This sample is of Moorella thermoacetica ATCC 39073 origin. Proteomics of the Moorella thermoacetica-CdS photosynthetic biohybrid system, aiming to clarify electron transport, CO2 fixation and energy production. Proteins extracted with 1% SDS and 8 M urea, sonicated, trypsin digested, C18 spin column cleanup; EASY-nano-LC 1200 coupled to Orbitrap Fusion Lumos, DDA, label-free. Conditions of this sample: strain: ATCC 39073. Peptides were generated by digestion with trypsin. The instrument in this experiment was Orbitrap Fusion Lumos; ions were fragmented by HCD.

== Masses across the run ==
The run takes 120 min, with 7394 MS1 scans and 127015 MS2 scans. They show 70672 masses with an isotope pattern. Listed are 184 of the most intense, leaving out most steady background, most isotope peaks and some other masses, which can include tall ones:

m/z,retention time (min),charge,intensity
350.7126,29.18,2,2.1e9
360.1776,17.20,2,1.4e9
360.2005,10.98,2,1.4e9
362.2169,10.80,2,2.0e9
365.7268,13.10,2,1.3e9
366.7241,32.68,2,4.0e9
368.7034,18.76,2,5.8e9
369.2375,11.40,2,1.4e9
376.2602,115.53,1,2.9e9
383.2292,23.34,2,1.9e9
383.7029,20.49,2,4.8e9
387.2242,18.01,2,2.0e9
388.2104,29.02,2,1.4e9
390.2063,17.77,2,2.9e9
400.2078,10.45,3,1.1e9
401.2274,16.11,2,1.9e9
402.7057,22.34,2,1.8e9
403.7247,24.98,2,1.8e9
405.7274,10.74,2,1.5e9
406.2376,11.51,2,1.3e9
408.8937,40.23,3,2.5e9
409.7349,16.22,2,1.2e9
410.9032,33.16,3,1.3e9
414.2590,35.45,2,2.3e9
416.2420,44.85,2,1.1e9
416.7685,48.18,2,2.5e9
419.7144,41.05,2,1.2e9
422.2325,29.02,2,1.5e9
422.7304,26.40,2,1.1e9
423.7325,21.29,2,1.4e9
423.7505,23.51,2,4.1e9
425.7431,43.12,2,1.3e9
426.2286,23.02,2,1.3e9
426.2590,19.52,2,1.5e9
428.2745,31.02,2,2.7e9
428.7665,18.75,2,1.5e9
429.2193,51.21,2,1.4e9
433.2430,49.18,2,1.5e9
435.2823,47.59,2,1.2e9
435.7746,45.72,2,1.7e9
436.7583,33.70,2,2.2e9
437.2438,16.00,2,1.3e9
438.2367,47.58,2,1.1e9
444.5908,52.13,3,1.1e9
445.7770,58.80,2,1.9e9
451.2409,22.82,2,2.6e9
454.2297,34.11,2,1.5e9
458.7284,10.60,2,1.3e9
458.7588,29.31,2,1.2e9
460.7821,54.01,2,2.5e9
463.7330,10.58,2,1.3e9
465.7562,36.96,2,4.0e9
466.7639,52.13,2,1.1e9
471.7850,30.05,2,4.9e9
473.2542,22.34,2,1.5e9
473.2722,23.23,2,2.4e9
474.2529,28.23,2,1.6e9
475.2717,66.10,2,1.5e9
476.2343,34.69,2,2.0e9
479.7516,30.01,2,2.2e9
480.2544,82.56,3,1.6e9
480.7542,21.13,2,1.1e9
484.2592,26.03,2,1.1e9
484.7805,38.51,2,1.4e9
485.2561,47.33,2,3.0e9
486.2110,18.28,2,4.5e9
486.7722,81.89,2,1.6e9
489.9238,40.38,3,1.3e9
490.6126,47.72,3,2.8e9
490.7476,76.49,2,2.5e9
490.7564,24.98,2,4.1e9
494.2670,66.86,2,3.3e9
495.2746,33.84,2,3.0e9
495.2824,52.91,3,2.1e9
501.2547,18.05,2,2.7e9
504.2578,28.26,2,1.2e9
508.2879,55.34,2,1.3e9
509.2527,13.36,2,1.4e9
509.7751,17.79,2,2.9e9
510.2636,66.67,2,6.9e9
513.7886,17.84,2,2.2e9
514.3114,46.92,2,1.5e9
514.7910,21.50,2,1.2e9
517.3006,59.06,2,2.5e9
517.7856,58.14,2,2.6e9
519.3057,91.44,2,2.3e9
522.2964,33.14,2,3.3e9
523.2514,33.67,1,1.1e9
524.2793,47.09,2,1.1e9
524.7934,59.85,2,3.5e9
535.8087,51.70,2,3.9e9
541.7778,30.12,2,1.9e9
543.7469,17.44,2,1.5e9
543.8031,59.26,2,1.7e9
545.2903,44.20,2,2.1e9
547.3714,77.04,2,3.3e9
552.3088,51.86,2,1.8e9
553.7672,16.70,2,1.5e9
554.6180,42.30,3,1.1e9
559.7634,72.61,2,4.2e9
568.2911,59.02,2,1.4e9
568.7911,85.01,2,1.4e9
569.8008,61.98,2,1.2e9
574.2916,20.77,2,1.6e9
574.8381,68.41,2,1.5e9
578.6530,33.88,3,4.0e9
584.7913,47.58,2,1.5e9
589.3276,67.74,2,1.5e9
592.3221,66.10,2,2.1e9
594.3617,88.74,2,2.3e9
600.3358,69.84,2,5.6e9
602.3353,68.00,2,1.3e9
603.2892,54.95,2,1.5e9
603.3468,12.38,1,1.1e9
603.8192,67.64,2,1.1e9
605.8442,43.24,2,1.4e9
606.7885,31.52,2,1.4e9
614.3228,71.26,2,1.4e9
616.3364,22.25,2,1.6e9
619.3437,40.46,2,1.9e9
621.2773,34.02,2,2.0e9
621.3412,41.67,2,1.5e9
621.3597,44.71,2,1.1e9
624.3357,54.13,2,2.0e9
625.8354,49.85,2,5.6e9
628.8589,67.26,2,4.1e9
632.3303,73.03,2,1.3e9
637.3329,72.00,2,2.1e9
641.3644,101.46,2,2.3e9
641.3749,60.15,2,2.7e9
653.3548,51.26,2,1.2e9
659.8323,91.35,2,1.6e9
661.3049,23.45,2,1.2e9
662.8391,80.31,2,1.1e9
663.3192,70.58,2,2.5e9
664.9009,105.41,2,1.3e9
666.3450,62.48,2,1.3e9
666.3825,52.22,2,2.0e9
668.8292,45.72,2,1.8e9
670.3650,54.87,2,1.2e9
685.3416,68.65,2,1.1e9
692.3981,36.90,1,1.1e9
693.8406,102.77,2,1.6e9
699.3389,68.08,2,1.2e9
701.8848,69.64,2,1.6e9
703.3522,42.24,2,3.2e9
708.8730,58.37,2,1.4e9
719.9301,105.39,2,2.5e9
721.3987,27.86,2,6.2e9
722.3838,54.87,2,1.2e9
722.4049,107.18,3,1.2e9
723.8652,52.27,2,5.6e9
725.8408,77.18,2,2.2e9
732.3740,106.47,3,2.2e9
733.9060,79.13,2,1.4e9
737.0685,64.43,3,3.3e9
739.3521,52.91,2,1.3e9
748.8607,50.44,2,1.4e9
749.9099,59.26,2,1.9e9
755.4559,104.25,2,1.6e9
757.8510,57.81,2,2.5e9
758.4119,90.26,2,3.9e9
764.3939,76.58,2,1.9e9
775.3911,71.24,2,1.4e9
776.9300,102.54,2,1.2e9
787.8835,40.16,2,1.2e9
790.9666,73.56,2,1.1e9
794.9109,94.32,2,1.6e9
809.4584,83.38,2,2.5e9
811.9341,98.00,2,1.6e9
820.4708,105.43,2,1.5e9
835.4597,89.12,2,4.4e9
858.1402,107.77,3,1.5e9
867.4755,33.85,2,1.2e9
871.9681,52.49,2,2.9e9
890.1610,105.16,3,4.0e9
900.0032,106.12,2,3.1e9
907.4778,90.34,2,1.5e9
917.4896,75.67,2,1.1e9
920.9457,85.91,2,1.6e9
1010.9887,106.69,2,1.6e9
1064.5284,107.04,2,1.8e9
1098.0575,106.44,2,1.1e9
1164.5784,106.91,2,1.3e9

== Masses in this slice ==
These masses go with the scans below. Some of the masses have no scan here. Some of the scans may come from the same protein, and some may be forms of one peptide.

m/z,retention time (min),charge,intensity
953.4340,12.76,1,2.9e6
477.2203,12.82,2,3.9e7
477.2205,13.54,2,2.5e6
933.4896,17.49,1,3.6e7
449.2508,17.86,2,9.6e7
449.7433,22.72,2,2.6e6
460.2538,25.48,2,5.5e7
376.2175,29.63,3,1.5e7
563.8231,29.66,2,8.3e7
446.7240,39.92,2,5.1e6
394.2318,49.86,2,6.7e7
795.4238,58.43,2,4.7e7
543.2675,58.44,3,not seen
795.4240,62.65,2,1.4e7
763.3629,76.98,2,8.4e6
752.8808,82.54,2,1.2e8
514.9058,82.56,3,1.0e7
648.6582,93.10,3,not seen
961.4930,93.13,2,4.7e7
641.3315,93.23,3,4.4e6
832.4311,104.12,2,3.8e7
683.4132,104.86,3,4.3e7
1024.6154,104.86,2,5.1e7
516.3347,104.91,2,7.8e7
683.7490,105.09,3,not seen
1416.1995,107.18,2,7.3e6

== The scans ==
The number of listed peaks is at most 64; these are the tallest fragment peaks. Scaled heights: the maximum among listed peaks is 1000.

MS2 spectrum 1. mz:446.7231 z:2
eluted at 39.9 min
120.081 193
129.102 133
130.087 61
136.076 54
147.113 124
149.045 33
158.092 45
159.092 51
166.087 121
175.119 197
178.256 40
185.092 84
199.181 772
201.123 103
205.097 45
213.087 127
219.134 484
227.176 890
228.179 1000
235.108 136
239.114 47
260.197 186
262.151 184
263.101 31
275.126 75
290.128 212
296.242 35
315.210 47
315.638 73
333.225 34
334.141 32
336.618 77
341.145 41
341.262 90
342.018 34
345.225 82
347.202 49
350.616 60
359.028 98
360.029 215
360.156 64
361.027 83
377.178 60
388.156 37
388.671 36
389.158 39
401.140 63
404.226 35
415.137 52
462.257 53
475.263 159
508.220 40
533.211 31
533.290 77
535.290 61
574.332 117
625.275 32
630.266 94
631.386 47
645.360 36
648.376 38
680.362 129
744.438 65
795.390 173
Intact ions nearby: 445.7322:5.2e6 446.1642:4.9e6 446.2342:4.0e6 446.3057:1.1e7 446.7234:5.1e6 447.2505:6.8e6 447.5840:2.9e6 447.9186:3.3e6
Matched peaks: y1 (147.11), y2 (260.20), y4 (462.26), y5 (533.29), y6 (680.36), y7 (795.39), b2 (213.09), b3 (360.16), y1-H2O (129.10), y1-NH3 (130.09), a2 (185.09), imm. F (120.08)
Ranked matches:
#1 PDFASDLK, probability 99%

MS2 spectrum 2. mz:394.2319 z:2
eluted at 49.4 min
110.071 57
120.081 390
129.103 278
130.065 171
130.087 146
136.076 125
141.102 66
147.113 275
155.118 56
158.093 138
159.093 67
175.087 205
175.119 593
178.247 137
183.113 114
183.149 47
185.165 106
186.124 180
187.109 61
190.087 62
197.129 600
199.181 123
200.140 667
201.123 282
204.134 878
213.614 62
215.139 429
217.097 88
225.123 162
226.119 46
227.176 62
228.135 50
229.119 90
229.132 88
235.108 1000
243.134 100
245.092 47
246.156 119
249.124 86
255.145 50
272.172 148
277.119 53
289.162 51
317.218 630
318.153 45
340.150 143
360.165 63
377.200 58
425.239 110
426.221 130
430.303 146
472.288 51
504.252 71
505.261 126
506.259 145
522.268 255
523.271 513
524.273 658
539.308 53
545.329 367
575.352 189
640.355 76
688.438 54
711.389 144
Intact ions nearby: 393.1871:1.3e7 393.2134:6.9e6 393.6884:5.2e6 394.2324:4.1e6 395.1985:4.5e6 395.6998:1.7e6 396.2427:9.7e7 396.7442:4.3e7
Matched peaks: y1 (147.11), y2 (204.13), y3 (317.22), y4 (430.30), y5 (545.33), b2 (243.13), y1-H2O (129.10), y1-NH3 (130.09), y2-H2O (186.12), y2-NH3 (187.11), b2-H2O (225.12), b3-H2O (340.15), a2 (215.14)
Ranked matches:
#1 ELDILGK, probability 99%
Another precursor seems to contribute: LELLATIHGGR [z=3] - y1 (175.12), y3 (289.16), y4 (426.22), y5 (539.31), y6 (640.36), y7 (711.39)

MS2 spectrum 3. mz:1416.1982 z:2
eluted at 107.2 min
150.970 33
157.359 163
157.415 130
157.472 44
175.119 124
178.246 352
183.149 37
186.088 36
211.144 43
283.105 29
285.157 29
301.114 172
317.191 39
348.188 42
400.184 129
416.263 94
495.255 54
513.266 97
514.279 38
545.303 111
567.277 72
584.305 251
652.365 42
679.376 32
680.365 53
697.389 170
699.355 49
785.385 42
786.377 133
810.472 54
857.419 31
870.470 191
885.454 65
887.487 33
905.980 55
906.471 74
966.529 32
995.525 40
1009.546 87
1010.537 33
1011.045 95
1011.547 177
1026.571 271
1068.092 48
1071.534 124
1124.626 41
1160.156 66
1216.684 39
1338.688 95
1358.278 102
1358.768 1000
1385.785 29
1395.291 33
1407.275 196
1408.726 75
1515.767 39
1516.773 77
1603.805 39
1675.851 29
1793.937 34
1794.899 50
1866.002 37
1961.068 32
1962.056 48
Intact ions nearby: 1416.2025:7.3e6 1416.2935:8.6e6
Matched peaks: y4 (348.19), y5 (495.26), y7 (699.36), y8 (786.38), y9 (885.45), y10 (1071.53), y13 (1338.69)
Ranked matches:
#1 ILESYLSNADATSQPAVWVSGFFGSGK, probability 90%

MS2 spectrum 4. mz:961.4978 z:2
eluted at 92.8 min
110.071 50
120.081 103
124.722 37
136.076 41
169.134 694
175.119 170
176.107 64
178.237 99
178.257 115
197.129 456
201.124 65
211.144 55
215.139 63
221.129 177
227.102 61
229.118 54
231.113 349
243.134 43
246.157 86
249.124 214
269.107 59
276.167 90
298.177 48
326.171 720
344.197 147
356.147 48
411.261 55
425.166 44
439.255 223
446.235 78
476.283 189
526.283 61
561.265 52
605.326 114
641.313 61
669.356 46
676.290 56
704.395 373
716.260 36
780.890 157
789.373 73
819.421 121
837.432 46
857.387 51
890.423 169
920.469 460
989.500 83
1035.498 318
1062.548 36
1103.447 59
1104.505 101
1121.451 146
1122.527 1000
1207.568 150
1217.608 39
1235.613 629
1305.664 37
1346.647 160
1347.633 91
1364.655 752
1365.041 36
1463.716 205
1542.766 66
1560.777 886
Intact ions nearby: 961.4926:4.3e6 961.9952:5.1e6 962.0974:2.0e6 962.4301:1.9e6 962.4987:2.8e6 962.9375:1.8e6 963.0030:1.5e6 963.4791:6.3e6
Matched peaks: y1 (175.12), y2 (276.17), y4 (476.28), y5 (605.33), y6 (704.40), y7 (819.42), y8 (920.47), y9 (1035.50), y10 (1122.53), y11 (1235.61), y12 (1364.66), y13 (1463.72), y14 (1560.78), y14²⁺ (780.89), y15²⁺ (837.43), b2 (249.12), y11-H2O (1217.61), y12-H2O (1346.65), y12-NH3 (1347.63), y14-H2O (1542.77), b2-H2O (231.11), b3-H2O (344.20), b6-H2O (669.36), a2 (221.13), int. PV-CO (169.13), int. PV (197.13), int. LS (201.12), int. IP (211.14), int. TI (215.14), int. VE (229.12), int. PVE (326.17), int. TIPV (411.26), int. IPVE (439.26), int. PVELSD (641.31), imm. F (120.08)
Ranked matches:
#1 FTIPVELSDTDVETVTR, probability 90%
Another precursor seems to contribute: EIYHFDSNDPEESISMVTLDDAEAR [z=3] - b2 (243.13), y2 (246.16), y4 (446.24), y5 (561.27), y6 (676.29), y7 (789.37), y8 (890.42), b9 (1121.45), y11 (1207.57)

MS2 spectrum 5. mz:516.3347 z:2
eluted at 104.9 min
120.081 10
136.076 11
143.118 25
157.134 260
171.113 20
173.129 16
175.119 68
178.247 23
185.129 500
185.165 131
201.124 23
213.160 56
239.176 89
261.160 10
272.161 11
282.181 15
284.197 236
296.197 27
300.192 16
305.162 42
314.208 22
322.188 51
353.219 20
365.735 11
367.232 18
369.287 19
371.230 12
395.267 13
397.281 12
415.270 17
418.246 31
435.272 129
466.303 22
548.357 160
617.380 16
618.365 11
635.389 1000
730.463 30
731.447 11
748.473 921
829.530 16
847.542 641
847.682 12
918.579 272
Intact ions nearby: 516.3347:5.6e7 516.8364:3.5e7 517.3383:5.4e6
Matched peaks: y1 (175.12), y2 (322.19), y3 (435.27), y4 (548.36), y5 (635.39), y6 (748.47), y7 (847.54), y8 (918.58), b2 (185.13), b3 (284.20), b4 (397.28), y2-NH3 (305.16), y3-NH3 (418.25), y5-H2O (617.38), y5-NH3 (618.37), y6-H2O (730.46), y6-NH3 (731.45), y6-H2O²⁺ (365.74), y7-H2O (829.53), y7-H2O²⁺ (415.27), b5-H2O (466.30), a2 (157.13), a4 (369.29), int. AV-CO (143.12), int. AV (171.11), int. LS-CO (173.13), int. VL-CO (185.17), int. LS (201.12), int. VL (213.16), int. IF (261.16), int. VLS-H2O (282.18), int. LSI-H2O (296.20), int. VLS (300.19), int. LSI (314.21), int. AVLS (371.23), imm. F (120.08)
Ranked matches:
#1 LAVLSIIFR, probability 99%

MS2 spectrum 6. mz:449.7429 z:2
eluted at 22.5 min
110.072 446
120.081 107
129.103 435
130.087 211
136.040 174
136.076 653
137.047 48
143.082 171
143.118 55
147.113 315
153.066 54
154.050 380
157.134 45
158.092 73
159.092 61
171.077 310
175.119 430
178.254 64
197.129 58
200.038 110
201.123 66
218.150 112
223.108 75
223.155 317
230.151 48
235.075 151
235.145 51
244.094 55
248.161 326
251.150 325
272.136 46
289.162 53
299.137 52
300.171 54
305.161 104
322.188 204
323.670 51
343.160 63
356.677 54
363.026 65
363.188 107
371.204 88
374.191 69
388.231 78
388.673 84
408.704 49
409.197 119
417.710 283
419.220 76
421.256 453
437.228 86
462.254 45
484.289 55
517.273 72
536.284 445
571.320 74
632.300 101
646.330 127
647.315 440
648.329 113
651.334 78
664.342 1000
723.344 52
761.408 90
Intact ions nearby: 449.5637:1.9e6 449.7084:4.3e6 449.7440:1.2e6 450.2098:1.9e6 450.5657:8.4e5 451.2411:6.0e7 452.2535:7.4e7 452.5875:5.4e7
Matched peaks: y1 (147.11), y2 (248.16), y3 (363.19), y4 (462.25), y5 (648.33), y6 (761.41), b2 (251.15), b3 (437.23), b5 (651.33), y1-H2O (129.10), y1-NH3 (130.09), y2-H2O (230.15), b3-H2O (419.22), a2 (223.16), imm. H (110.07), imm. W (159.09)
Ranked matches:
#1 HLWVN(+0.98)TK, probability 99%

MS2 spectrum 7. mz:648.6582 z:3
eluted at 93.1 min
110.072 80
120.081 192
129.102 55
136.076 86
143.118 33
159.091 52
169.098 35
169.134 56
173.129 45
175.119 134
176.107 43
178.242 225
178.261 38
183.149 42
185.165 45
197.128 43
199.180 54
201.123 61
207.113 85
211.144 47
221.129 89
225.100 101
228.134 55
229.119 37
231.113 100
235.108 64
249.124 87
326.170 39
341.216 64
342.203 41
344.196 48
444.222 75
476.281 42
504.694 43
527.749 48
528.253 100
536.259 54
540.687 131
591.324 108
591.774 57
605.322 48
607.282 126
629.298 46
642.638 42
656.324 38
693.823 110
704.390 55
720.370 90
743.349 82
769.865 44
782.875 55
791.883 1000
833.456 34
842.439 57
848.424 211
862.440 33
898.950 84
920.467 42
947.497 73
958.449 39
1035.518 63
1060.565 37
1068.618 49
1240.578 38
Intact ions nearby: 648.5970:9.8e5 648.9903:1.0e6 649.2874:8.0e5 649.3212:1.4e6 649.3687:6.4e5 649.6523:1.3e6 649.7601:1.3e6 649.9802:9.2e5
Compared with scan 4, this peptide measures about 21.97 Da heavier. Shared peaks include scan 4's b2, y1, y4, y5, y6 and y8. Moved by the same mass, divided by the ion's charge: that scan's y14²⁺ to 791.88, y15²⁺ to 848.42.
Matched peaks: y1 (175.12), y4 (476.28), y5 (605.32), y6 (704.39), y8 (920.47), y11²⁺ (629.30), y12²⁺ (693.82), y13²⁺ (743.35), y14²⁺ (791.88), y14³⁺ (528.25), y15²⁺ (848.42), y16²⁺ (898.95), b2 (249.12), b11 (1240.58), y14-H2O²⁺ (782.88), b2-H2O (231.11), b3-H2O (344.20), a2 (221.13), int. PV-CO (169.13), int. LS-CO (173.13), int. IP-CO (183.15), int. PV (197.13), int. LS (201.12), int. IP (211.14), int. VE (229.12), int. PVE (326.17), int. VEL (342.20), imm. F (120.08)
Ranked matches:
#1 FTIPVELSDTDVETVTR with a sodium ion in place of a proton (+21.982 Da); the site is not settled, probability 90%

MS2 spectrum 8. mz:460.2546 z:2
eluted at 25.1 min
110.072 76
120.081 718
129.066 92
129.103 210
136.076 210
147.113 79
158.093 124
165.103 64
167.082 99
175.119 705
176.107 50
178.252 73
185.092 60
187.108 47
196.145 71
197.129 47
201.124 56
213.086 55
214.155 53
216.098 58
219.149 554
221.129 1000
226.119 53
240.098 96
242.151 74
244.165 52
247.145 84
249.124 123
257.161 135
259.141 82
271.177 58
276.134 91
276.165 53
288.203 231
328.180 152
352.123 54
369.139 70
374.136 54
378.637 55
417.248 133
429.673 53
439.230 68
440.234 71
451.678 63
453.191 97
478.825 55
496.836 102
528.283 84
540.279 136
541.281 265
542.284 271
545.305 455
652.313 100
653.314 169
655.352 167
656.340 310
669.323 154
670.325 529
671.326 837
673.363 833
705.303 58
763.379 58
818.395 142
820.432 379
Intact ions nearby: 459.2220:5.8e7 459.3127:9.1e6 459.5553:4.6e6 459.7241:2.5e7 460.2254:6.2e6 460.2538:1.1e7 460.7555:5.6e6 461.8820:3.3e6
Matched peaks: y1 (175.12), y2 (288.20), y3 (417.25), y4 (545.31), y5 (673.36), y6 (820.43), b2 (247.15), y1-NH3 (158.09), y2-NH3 (271.18), y4-NH3 (528.28), y5-H2O (655.35), y5-NH3 (656.34), y5-H2O²⁺ (328.18), a2 (219.15), int. FQ (276.13), imm. F (120.08)
Ranked matches:
#1 VFQQELR, probability 99%

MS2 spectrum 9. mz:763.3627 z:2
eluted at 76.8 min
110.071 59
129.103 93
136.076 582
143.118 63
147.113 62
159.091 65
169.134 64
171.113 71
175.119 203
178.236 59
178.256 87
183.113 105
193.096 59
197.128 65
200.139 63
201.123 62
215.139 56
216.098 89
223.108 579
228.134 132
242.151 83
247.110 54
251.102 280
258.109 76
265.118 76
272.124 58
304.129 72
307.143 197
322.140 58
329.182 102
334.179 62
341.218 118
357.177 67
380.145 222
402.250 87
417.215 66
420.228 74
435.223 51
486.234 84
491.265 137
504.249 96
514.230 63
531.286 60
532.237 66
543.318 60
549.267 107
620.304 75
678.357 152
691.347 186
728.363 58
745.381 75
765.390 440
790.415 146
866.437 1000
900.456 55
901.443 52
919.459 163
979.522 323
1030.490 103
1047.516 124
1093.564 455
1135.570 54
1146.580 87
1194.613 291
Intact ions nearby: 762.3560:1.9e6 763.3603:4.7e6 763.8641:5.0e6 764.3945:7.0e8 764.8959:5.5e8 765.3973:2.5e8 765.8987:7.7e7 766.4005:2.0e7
Matched peaks: y1 (147.11), y2 (307.14), y3 (420.23), y4 (491.27), y5 (620.30), y6 (691.35), y7 (790.42), y8 (919.46), y9 (1047.52), y10 (1146.58), b2 (251.10), b3 (380.15), y1-H2O (129.10), y8-H2O (901.44), y9-NH3 (1030.49), a2 (223.11), int. AEA (272.12), int. EVQ (357.18), imm. Y (136.08)
Ranked matches:
#1 SYEVQEVAEALC(+57.02)K, probability 99%

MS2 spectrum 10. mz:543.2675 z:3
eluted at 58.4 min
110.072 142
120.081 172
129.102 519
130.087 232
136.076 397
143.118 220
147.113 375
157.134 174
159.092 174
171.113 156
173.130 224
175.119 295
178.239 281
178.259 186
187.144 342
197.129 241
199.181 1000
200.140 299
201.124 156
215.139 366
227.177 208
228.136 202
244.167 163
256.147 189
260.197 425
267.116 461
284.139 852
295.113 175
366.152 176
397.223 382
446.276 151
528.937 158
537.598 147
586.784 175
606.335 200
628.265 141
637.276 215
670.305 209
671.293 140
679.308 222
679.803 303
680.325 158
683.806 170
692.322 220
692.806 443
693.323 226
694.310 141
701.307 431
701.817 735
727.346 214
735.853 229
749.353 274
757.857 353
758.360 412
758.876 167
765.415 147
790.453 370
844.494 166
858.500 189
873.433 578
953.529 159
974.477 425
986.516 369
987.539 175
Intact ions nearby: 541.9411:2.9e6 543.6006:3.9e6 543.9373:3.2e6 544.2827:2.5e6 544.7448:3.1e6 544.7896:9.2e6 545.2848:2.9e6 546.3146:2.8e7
Matched peaks: no ion series assigned
Ranked matches: no confident match

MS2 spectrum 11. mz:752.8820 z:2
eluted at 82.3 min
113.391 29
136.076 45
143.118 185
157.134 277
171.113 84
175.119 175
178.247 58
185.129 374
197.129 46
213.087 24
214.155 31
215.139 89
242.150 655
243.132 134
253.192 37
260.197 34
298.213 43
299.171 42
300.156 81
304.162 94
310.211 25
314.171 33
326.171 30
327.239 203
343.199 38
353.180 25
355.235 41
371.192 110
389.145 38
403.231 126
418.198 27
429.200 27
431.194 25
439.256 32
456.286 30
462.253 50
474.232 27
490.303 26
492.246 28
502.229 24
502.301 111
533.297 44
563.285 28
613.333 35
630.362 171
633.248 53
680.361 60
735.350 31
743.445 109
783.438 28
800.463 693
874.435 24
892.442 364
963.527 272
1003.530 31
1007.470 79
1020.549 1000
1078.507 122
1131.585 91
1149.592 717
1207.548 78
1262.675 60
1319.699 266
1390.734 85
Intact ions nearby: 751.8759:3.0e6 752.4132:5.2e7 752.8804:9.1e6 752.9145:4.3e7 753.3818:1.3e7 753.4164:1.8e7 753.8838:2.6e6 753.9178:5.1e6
Against scan 1, this peptide measures about 612.32 Da heavier. Recurring here: that scan's y2, y4, y5 and y6.
Matched peaks: y2 (260.20), y4 (462.25), y5 (533.30), y6 (680.36), y8 (892.44), y9 (1007.47), y10 (1078.51), y11 (1207.55), b2 (185.13), b3 (298.21), y8-H2O (874.44), a2 (157.13)
Ranked matches:
#1 ALLEADPDFASDLK, probability 99%
Another precursor seems to contribute: IAGLEGYGLQVVER [z=2] - y1 (175.12), b3 (242.15), y2 (304.16), b4 (355.24), y3 (403.23), y4 (502.30), y5 (630.36), y6 (743.45), y7 (800.46), y8 (963.53), y9 (1020.55), y10 (1149.59), y11 (1262.68), y12 (1319.70), y13 (1390.73)

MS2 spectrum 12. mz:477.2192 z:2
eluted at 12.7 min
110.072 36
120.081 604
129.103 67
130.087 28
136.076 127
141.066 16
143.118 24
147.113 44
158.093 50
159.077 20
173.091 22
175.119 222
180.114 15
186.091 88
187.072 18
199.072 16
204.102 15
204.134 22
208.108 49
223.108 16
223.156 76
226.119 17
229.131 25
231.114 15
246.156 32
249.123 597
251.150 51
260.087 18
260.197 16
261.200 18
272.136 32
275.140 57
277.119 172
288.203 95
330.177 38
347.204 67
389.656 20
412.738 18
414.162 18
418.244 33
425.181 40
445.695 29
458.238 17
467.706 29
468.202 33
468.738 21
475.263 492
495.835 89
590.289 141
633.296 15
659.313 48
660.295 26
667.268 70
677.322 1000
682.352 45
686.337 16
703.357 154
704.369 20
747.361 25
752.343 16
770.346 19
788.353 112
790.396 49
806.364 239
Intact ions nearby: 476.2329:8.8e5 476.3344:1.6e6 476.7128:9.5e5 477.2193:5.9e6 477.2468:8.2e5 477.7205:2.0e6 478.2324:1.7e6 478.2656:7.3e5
Matched peaks: y1 (175.12), y2 (246.16), y3 (347.20), y4 (418.24), y5 (475.26), y6 (590.29), y7 (677.32), y8 (806.36), b2 (277.12), y1-NH3 (158.09), y2-NH3 (229.13), y3-NH3 (330.18), y5-NH3 (458.24), y7-H2O (659.31), y7-NH3 (660.30), y8-H2O (788.35), a2 (249.12), int. AT (173.09), int. SDG (260.09), imm. F (120.08)
Ranked matches:
#1 FESDGATAR, probability 99%

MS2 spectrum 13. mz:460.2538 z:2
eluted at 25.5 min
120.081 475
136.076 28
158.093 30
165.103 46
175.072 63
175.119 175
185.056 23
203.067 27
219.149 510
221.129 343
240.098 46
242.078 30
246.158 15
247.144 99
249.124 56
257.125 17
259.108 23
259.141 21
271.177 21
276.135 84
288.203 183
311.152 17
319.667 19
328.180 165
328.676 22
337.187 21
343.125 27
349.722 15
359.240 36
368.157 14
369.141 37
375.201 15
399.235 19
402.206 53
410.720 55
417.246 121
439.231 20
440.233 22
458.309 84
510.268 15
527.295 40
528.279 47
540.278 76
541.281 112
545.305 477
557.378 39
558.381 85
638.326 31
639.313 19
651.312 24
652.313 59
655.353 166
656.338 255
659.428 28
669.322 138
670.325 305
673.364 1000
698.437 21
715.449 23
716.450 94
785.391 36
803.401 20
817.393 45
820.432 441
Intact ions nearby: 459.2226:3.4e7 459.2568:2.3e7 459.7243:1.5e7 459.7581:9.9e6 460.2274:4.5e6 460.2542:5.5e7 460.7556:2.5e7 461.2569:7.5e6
Same precursor as scan 8 and at about the same time. Shared peaks include that scan's b2, y1, y2, y3, y4, y5 and y6.
Matched peaks: y1 (175.12), y2 (288.20), y3 (417.25), y4 (545.31), y5 (673.36), y5²⁺ (337.19), y6 (820.43), y6²⁺ (410.72), b2 (247.14), b3 (375.20), y1-NH3 (158.09), y2-NH3 (271.18), y3-H2O (399.24), y4-H2O (527.30), y4-NH3 (528.28), y5-H2O (655.35), y5-NH3 (656.34), y5-H2O²⁺ (328.18), y5-NH3²⁺ (328.68), y6-NH3 (803.40), y6-NH3²⁺ (402.21), a2 (219.15), int. QQ (257.13), int. FQ (276.14), imm. F (120.08)
Ranked matches:
#1 VFQQELR, probability 99%
Another precursor seems to contribute: DSGTVVLAR [z=2] - b2 (203.07), y2 (246.16), y3 (359.24), y4 (458.31), y5 (557.38), y7 (715.45)

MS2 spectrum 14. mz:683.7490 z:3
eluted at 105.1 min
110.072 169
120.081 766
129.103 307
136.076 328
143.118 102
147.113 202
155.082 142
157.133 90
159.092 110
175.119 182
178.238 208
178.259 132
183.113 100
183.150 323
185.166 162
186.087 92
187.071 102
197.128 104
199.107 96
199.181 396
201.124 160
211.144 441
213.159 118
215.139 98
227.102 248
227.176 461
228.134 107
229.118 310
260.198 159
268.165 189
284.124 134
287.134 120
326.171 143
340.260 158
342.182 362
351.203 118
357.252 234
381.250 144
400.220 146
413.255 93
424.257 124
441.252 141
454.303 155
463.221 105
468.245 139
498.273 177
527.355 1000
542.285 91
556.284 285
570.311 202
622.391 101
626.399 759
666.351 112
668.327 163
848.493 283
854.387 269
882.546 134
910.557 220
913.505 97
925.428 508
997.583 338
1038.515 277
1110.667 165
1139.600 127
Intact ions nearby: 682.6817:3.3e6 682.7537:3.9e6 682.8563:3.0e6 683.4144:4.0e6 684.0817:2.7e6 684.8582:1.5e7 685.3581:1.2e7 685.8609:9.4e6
Matched peaks: y1 (175.12), y5 (626.40), y8 (910.56), y9 (997.58), y10 (1110.67), b2 (227.18), b3 (340.26), a2 (199.18)
Ranked matches:
#1 ILLIGAGQTALSGNLPLLQR via the M+1 peak, probability 90%

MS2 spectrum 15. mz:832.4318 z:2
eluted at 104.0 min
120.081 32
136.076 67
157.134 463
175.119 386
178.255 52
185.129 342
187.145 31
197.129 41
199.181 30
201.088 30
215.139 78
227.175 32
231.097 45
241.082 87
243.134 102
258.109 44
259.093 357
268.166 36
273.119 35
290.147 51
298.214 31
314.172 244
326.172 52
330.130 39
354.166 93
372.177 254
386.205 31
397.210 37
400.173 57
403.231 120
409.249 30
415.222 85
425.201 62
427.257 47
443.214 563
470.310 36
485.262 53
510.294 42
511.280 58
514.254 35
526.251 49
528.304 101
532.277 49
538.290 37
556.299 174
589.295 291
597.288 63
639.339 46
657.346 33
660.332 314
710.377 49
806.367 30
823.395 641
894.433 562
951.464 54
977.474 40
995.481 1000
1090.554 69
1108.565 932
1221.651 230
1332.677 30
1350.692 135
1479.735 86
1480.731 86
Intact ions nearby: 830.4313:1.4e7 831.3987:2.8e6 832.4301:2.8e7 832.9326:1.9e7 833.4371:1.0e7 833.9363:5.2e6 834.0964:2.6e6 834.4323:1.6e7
Matched peaks: y1 (175.12), y2 (290.15), y3 (403.23), y4 (532.28), y5 (589.30), y6 (660.33), y7 (823.40), y8 (894.43), y9 (995.48), y10 (1108.57), y11 (1221.65), y12 (1350.69), y13 (1479.74), b2 (185.13), b3 (314.17), b4 (443.21), b5 (556.30), y2-NH3 (273.12), y3-NH3 (386.21), y7-NH3 (806.37), y9-H2O (977.47), y10-H2O (1090.55), y12-H2O (1332.68), b4-H2O (425.20), b5-H2O (538.29), a2 (157.13), a4 (415.22), a5 (528.30), int. LT-CO (187.15), int. LT-H2O (197.13), int. IL-CO (199.18), int. LT (215.14), int. IL (227.18), int. EE-CO (231.10), int. EE-H2O (241.08), int. IE (243.13), int. AGE (258.11), int. EE (259.09), int. IEE-H2O (354.17), int. IEE (372.18), int. IEEI (485.26), imm. Y (136.08), y13 iso1 (1480.73)
Ranked matches:
#1 AIEEILTAYAGEIDR, probability 99%

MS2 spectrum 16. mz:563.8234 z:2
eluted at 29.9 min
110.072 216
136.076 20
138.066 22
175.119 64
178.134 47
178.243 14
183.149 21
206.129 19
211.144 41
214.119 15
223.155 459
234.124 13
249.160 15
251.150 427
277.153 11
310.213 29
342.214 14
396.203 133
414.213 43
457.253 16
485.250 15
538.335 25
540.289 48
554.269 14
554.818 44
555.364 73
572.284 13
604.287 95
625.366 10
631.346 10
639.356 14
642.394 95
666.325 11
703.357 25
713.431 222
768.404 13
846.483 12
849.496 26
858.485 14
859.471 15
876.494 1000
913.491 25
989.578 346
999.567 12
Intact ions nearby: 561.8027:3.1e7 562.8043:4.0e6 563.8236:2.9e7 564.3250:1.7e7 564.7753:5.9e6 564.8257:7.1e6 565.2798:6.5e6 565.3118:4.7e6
Matched peaks: y1 (175.12), y5 (555.36), y6 (642.39), y7 (713.43), y8 (876.49), y9 (989.58), b2 (251.15), b3 (414.21), b4 (485.25), b5 (572.28), b7 (768.40), y3-NH3 (342.21), y5-NH3 (538.34), y6-NH3 (625.37), y8-H2O (858.49), y8-NH3 (859.47), b3-H2O (396.20), b5-H2O (554.27), a2 (223.16), a4 (457.25), prec-H2O²⁺ (554.82), int. LY-CO (249.16), int. LY (277.15), int. PVL (310.21), imm. H (110.07), imm. Y (136.08)
Ranked matches:
#1 HLYASPVLAR, probability 99%

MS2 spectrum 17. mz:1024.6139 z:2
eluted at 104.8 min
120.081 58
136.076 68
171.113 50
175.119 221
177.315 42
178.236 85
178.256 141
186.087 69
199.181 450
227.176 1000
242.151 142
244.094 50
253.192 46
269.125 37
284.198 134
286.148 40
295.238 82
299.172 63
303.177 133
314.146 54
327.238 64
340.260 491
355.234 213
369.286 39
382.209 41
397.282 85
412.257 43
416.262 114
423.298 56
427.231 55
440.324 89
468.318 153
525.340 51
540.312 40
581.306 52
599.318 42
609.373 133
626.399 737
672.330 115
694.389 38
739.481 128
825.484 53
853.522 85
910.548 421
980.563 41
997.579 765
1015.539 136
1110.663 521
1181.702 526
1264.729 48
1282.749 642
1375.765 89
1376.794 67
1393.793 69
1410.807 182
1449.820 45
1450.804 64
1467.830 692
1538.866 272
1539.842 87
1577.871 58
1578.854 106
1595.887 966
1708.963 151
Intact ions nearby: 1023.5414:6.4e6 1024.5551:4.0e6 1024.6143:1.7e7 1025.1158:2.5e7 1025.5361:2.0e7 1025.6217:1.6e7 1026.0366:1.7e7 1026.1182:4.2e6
Matched peaks: y1 (175.12), y2 (303.18), y3 (416.26), y5 (626.40), y6 (739.48), y7 (853.52), y8 (910.55), y9 (997.58), y10 (1110.66), y11 (1181.70), y12 (1282.75), y13 (1410.81), y14 (1467.83), y15 (1538.87), y16 (1595.89), y17 (1708.96), b2 (227.18), b3 (340.26), y2-NH3 (286.15), y5-NH3 (609.37), y12-H2O (1264.73), y14-H2O (1449.82), y14-NH3 (1450.80), y16-H2O (1577.87), y16-NH3 (1578.85), a2 (199.18), int. IG (171.11), int. GQ (186.09), int. LQ (242.15), int. LIG (284.20), int. IGAG (299.17), int. GAGQ (314.15), int. LLQ (355.23), int. GNLP (382.21), int. LLIG (397.28)
Ranked matches:
#1 ILLIGAGQTALSGNLPLLQR, probability 99%

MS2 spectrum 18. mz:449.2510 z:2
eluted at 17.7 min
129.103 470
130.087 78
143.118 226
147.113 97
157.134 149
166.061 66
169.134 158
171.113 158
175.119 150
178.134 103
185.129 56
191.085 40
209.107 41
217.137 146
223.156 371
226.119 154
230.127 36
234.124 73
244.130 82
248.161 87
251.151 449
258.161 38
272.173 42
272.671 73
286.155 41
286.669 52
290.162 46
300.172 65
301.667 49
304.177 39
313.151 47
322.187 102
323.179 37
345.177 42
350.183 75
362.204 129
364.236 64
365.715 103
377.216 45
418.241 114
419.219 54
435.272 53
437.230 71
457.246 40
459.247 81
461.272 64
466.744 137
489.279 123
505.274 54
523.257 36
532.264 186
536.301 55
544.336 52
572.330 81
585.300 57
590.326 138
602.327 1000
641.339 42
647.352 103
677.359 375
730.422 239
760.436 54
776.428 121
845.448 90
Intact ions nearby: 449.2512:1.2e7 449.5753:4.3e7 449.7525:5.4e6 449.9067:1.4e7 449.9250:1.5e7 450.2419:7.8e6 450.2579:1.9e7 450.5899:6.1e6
Relative to scan 6, the neutral mass is about 0.98 Da lighter. Recurring here: that scan's b2, b3, y1 and y2. Moved by the same mass: scan 6's y3 to 362.20, y4 to 461.27, y5 to 647.35, y6 to 760.44.
Matched peaks: y1 (147.11), y2 (248.16), y3 (362.20), y4 (461.27), y5 (647.35), y6 (760.44), b2 (251.15), b3 (437.23), b4 (536.30), y1-H2O (129.10), y1-NH3 (130.09), y3-NH3 (345.18), b3-H2O (419.22), a2 (223.16)
Ranked matches:
#1 HLWVNTK, probability 99%
Another precursor seems to contribute: VAIMSDKPQTTR [z=3] - b2 (171.11), y1 (175.12), y3 (377.22), y4 (505.27), y5 (602.33), y6 (730.42), y7 (845.45)

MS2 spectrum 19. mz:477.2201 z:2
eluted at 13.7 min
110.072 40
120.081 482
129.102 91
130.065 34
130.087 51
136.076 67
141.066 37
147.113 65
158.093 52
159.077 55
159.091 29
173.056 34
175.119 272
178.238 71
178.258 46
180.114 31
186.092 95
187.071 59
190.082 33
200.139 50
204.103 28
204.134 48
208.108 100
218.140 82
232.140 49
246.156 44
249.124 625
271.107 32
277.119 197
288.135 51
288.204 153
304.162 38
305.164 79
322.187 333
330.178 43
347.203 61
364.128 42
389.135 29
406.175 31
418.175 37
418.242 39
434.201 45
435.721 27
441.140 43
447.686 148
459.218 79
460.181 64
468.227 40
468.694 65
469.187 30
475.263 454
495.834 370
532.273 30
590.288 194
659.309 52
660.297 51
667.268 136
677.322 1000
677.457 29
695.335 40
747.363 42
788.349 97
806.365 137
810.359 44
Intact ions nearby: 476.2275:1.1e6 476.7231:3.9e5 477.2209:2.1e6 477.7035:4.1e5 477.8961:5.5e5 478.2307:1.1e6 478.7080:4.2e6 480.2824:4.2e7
The same precursor as scan 12. Shared peaks include that scan's y1, y2, y3, y4, y5, y6, y7 and y8.
Matched peaks: y1 (175.12), y2 (246.16), y3 (347.20), y4 (418.24), y5 (475.26), y6 (590.29), y7 (677.32), y8 (806.37), b2 (277.12), y1-NH3 (158.09), y3-NH3 (330.18), y7-H2O (659.31), y7-NH3 (660.30), y8-H2O (788.35), a2 (249.12), int. DG (173.06), imm. F (120.08)
Ranked matches:
#1 FESDGATAR, probability 99%

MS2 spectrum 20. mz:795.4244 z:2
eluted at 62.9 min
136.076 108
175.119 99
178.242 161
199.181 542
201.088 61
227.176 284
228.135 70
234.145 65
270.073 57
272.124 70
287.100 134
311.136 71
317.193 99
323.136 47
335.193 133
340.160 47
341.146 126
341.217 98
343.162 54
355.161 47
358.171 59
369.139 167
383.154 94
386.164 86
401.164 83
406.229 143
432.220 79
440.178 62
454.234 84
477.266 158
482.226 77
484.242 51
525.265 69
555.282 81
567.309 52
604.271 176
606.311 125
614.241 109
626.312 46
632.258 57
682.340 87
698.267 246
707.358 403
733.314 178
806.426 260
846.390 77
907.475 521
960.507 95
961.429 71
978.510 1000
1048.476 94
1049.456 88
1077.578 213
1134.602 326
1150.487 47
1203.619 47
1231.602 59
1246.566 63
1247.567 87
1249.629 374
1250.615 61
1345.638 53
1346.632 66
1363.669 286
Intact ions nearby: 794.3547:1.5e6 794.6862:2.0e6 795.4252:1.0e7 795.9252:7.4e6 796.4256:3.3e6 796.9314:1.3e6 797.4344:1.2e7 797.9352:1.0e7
Matched peaks: y2 (234.15), y3 (335.19), y4 (406.23), y5 (477.27), y6 (606.31), y7 (707.36), y8 (806.43), y9 (907.48), y10 (978.51), y11 (1077.58), y12 (1134.60), y13 (1249.63), y14 (1363.67), y14²⁺ (682.34), b2 (227.18), b3 (341.22), y10-H2O (960.51), a2 (199.18), int. EA (201.09), int. LN (228.14), int. DGV (272.12), int. NDG (287.10), int. LND (343.16), int. NDGV (386.16)
Ranked matches:
#1 LLNDGVATVTEAATSK, probability 99%

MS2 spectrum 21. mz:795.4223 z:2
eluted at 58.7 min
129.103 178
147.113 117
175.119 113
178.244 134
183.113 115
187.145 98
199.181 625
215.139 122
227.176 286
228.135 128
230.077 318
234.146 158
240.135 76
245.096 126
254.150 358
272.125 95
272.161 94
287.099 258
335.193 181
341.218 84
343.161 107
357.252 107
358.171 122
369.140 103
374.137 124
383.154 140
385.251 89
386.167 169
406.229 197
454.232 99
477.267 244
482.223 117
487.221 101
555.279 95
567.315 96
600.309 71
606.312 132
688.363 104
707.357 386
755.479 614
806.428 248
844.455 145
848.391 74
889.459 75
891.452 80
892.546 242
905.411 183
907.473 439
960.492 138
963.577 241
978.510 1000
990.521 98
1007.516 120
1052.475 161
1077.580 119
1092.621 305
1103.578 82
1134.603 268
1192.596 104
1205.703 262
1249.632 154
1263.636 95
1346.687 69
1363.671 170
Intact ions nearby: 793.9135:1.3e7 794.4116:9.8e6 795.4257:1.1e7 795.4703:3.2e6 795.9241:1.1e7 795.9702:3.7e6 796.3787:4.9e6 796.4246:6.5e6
Same precursor as scan 20, but 4 min earlier. Shared peaks include scan 20's y7, y8, y9, y10, y11, y12, y13 and y14.
Matched peaks: y1 (147.11), y2 (234.15), y3 (335.19), y4 (406.23), y5 (477.27), y6 (606.31), y7 (707.36), y8 (806.43), y9 (907.47), y10 (978.51), y11 (1077.58), y12 (1134.60), y13 (1249.63), y14 (1363.67), b2 (227.18), b3 (341.22), y1-H2O (129.10), y9-H2O (889.46), y10-H2O (960.49), a2 (199.18), int. LN (228.14), int. ND (230.08), int. VAT-H2O (254.15), int. DGV (272.13), int. VAT (272.16), int. NDG (287.10), int. LND (343.16), int. NDGV (386.17)
Ranked matches:
#1 LLNDGVATVTEAATSK, probability 99%

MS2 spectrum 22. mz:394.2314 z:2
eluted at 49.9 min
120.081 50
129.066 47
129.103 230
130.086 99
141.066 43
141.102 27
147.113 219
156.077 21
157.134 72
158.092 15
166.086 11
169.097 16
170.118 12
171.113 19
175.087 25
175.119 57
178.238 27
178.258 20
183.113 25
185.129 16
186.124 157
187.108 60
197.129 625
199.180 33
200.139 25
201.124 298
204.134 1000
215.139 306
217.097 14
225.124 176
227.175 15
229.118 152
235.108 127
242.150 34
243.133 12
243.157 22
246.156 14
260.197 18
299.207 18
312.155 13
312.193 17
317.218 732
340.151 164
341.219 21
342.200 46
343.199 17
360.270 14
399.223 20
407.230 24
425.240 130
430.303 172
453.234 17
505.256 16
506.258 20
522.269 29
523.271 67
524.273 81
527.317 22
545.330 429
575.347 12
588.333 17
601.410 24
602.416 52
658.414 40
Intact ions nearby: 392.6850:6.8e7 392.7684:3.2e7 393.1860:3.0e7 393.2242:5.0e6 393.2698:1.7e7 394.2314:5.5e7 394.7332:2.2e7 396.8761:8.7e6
Same precursor as scan 2 and at about the same time. The peaks in common include scan 2's b2, y1, y2, y3, y4 and y5.
Matched peaks: y1 (147.11), y2 (204.13), y3 (317.22), y4 (430.30), y5 (545.33), y6 (658.41), b2 (243.13), y1-H2O (129.10), y1-NH3 (130.09), y2-H2O (186.12), y2-NH3 (187.11), y3-H2O (299.21), y5-H2O (527.32), b2-H2O (225.12), b3-H2O (340.15), b4-H2O (453.23), a2 (215.14), int. LG (171.11), int. IL-CO (199.18), int. LD-CO (201.12), int. IL (227.18), int. LD (229.12), int. LDI (342.20), int. DILG (399.22)
Ranked matches:
#1 ELDILGK, probability 99%

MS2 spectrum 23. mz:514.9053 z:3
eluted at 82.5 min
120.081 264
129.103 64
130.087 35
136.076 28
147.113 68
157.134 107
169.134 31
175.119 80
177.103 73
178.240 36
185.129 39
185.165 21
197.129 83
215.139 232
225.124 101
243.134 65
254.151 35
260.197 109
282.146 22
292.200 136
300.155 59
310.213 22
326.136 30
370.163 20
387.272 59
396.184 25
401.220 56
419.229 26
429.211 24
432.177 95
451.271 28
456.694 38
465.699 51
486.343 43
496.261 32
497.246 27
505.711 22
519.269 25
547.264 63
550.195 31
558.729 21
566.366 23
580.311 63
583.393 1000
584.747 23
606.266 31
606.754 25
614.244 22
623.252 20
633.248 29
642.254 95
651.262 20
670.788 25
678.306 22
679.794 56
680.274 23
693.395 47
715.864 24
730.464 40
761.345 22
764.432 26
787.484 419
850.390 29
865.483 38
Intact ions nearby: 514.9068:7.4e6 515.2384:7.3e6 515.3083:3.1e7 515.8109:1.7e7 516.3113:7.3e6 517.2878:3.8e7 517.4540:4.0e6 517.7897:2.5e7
Matched peaks: y1 (147.11), y2 (260.20), y10²⁺ (558.73), y11²⁺ (623.25), y12²⁺ (679.79), b2 (185.13), b6 (651.26), y1-H2O (129.10), y1-NH3 (130.09), y11-H2O²⁺ (614.24), y12-H2O²⁺ (670.79), a2 (157.13), imm. F (120.08)
Ranked matches:
#1 ALLEADPDFASDLK + a calcium ion in place of two protons (+37.947 Da) (site open), probability 40%

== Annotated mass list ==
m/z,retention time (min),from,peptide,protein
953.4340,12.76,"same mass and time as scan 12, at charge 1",FESDGATAR,BREX system P-loop protein BrxC (Q2RGB0)
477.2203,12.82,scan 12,FESDGATAR,BREX system P-loop protein BrxC (Q2RGB0)
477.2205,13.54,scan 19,FESDGATAR,BREX system P-loop protein BrxC (Q2RGB0)
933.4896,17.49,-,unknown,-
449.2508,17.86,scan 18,HLWVNTK,BREX system P-loop protein BrxC (Q2RGB0)
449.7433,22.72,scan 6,HLWVN(+0.98)TK,BREX system P-loop protein BrxC (Q2RGB0)
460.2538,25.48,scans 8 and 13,VFQQELR,BREX system P-loop protein BrxC (Q2RGB0)
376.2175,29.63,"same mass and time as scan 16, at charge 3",HLYASPVLAR,BREX system P-loop protein BrxC (Q2RGB0)
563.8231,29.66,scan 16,HLYASPVLAR,BREX system P-loop protein BrxC (Q2RGB0)
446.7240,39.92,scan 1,PDFASDLK,BREX system P-loop protein BrxC (Q2RGB0)
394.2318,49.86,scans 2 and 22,ELDILGK,BREX system P-loop protein BrxC (Q2RGB0)
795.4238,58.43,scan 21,LLNDGVATVTEAATSK,BREX system P-loop protein BrxC (Q2RGB0)
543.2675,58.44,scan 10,unknown,-
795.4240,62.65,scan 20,LLNDGVATVTEAATSK,BREX system P-loop protein BrxC (Q2RGB0)
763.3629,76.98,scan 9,SYEVQEVAEALC(+57.02)K,BREX system P-loop protein BrxC (Q2RGB0)
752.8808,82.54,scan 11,ALLEADPDFASDLK,BREX system P-loop protein BrxC (Q2RGB0)
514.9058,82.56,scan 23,ALLEADPDFASDLK with a calcium ion in place of two protons (+37.947 Da); the site is not settled (only a guess),"BREX system P-loop protein BrxC (Q2RGB0), if the peptide is right"
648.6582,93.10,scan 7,FTIPVELSDTDVETVTR + a sodium ion in place of a proton (+21.982 Da) (site open),BREX system P-loop protein BrxC (Q2RGB0)
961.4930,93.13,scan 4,FTIPVELSDTDVETVTR,BREX system P-loop protein BrxC (Q2RGB0)
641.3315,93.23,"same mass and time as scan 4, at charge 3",FTIPVELSDTDVETVTR,BREX system P-loop protein BrxC (Q2RGB0)
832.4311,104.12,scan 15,AIEEILTAYAGEIDR,BREX system P-loop protein BrxC (Q2RGB0)
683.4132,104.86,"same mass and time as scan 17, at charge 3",ILLIGAGQTALSGNLPLLQR,BREX system P-loop protein BrxC (Q2RGB0)
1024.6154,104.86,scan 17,ILLIGAGQTALSGNLPLLQR,BREX system P-loop protein BrxC (Q2RGB0)
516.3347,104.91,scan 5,LAVLSIIFR,BREX system P-loop protein BrxC (Q2RGB0)
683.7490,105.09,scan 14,ILLIGAGQTALSGNLPLLQR via the M+1 peak,BREX system P-loop protein BrxC (Q2RGB0)
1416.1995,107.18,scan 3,ILESYLSNADATSQPAVWVSGFFGSGK,BREX system P-loop protein BrxC (Q2RGB0)

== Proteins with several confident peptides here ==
- Scans 1, 2, 3, 4, 5, 6, 7, 8, 9, 11, 12, 13, 14, 15, 16, 17, 18, 19, 20, 21 and 22: 14 peptides of BREX system P-loop protein BrxC (Moth_2242, Q2RGB0). These scans cover residues 16-31, 56-82, 91-106, 121-127, 149-157, 193-223, 279-291, 297-316, 321-337 and 350-364 of its 1148 residues. Scan 23 may belong here too.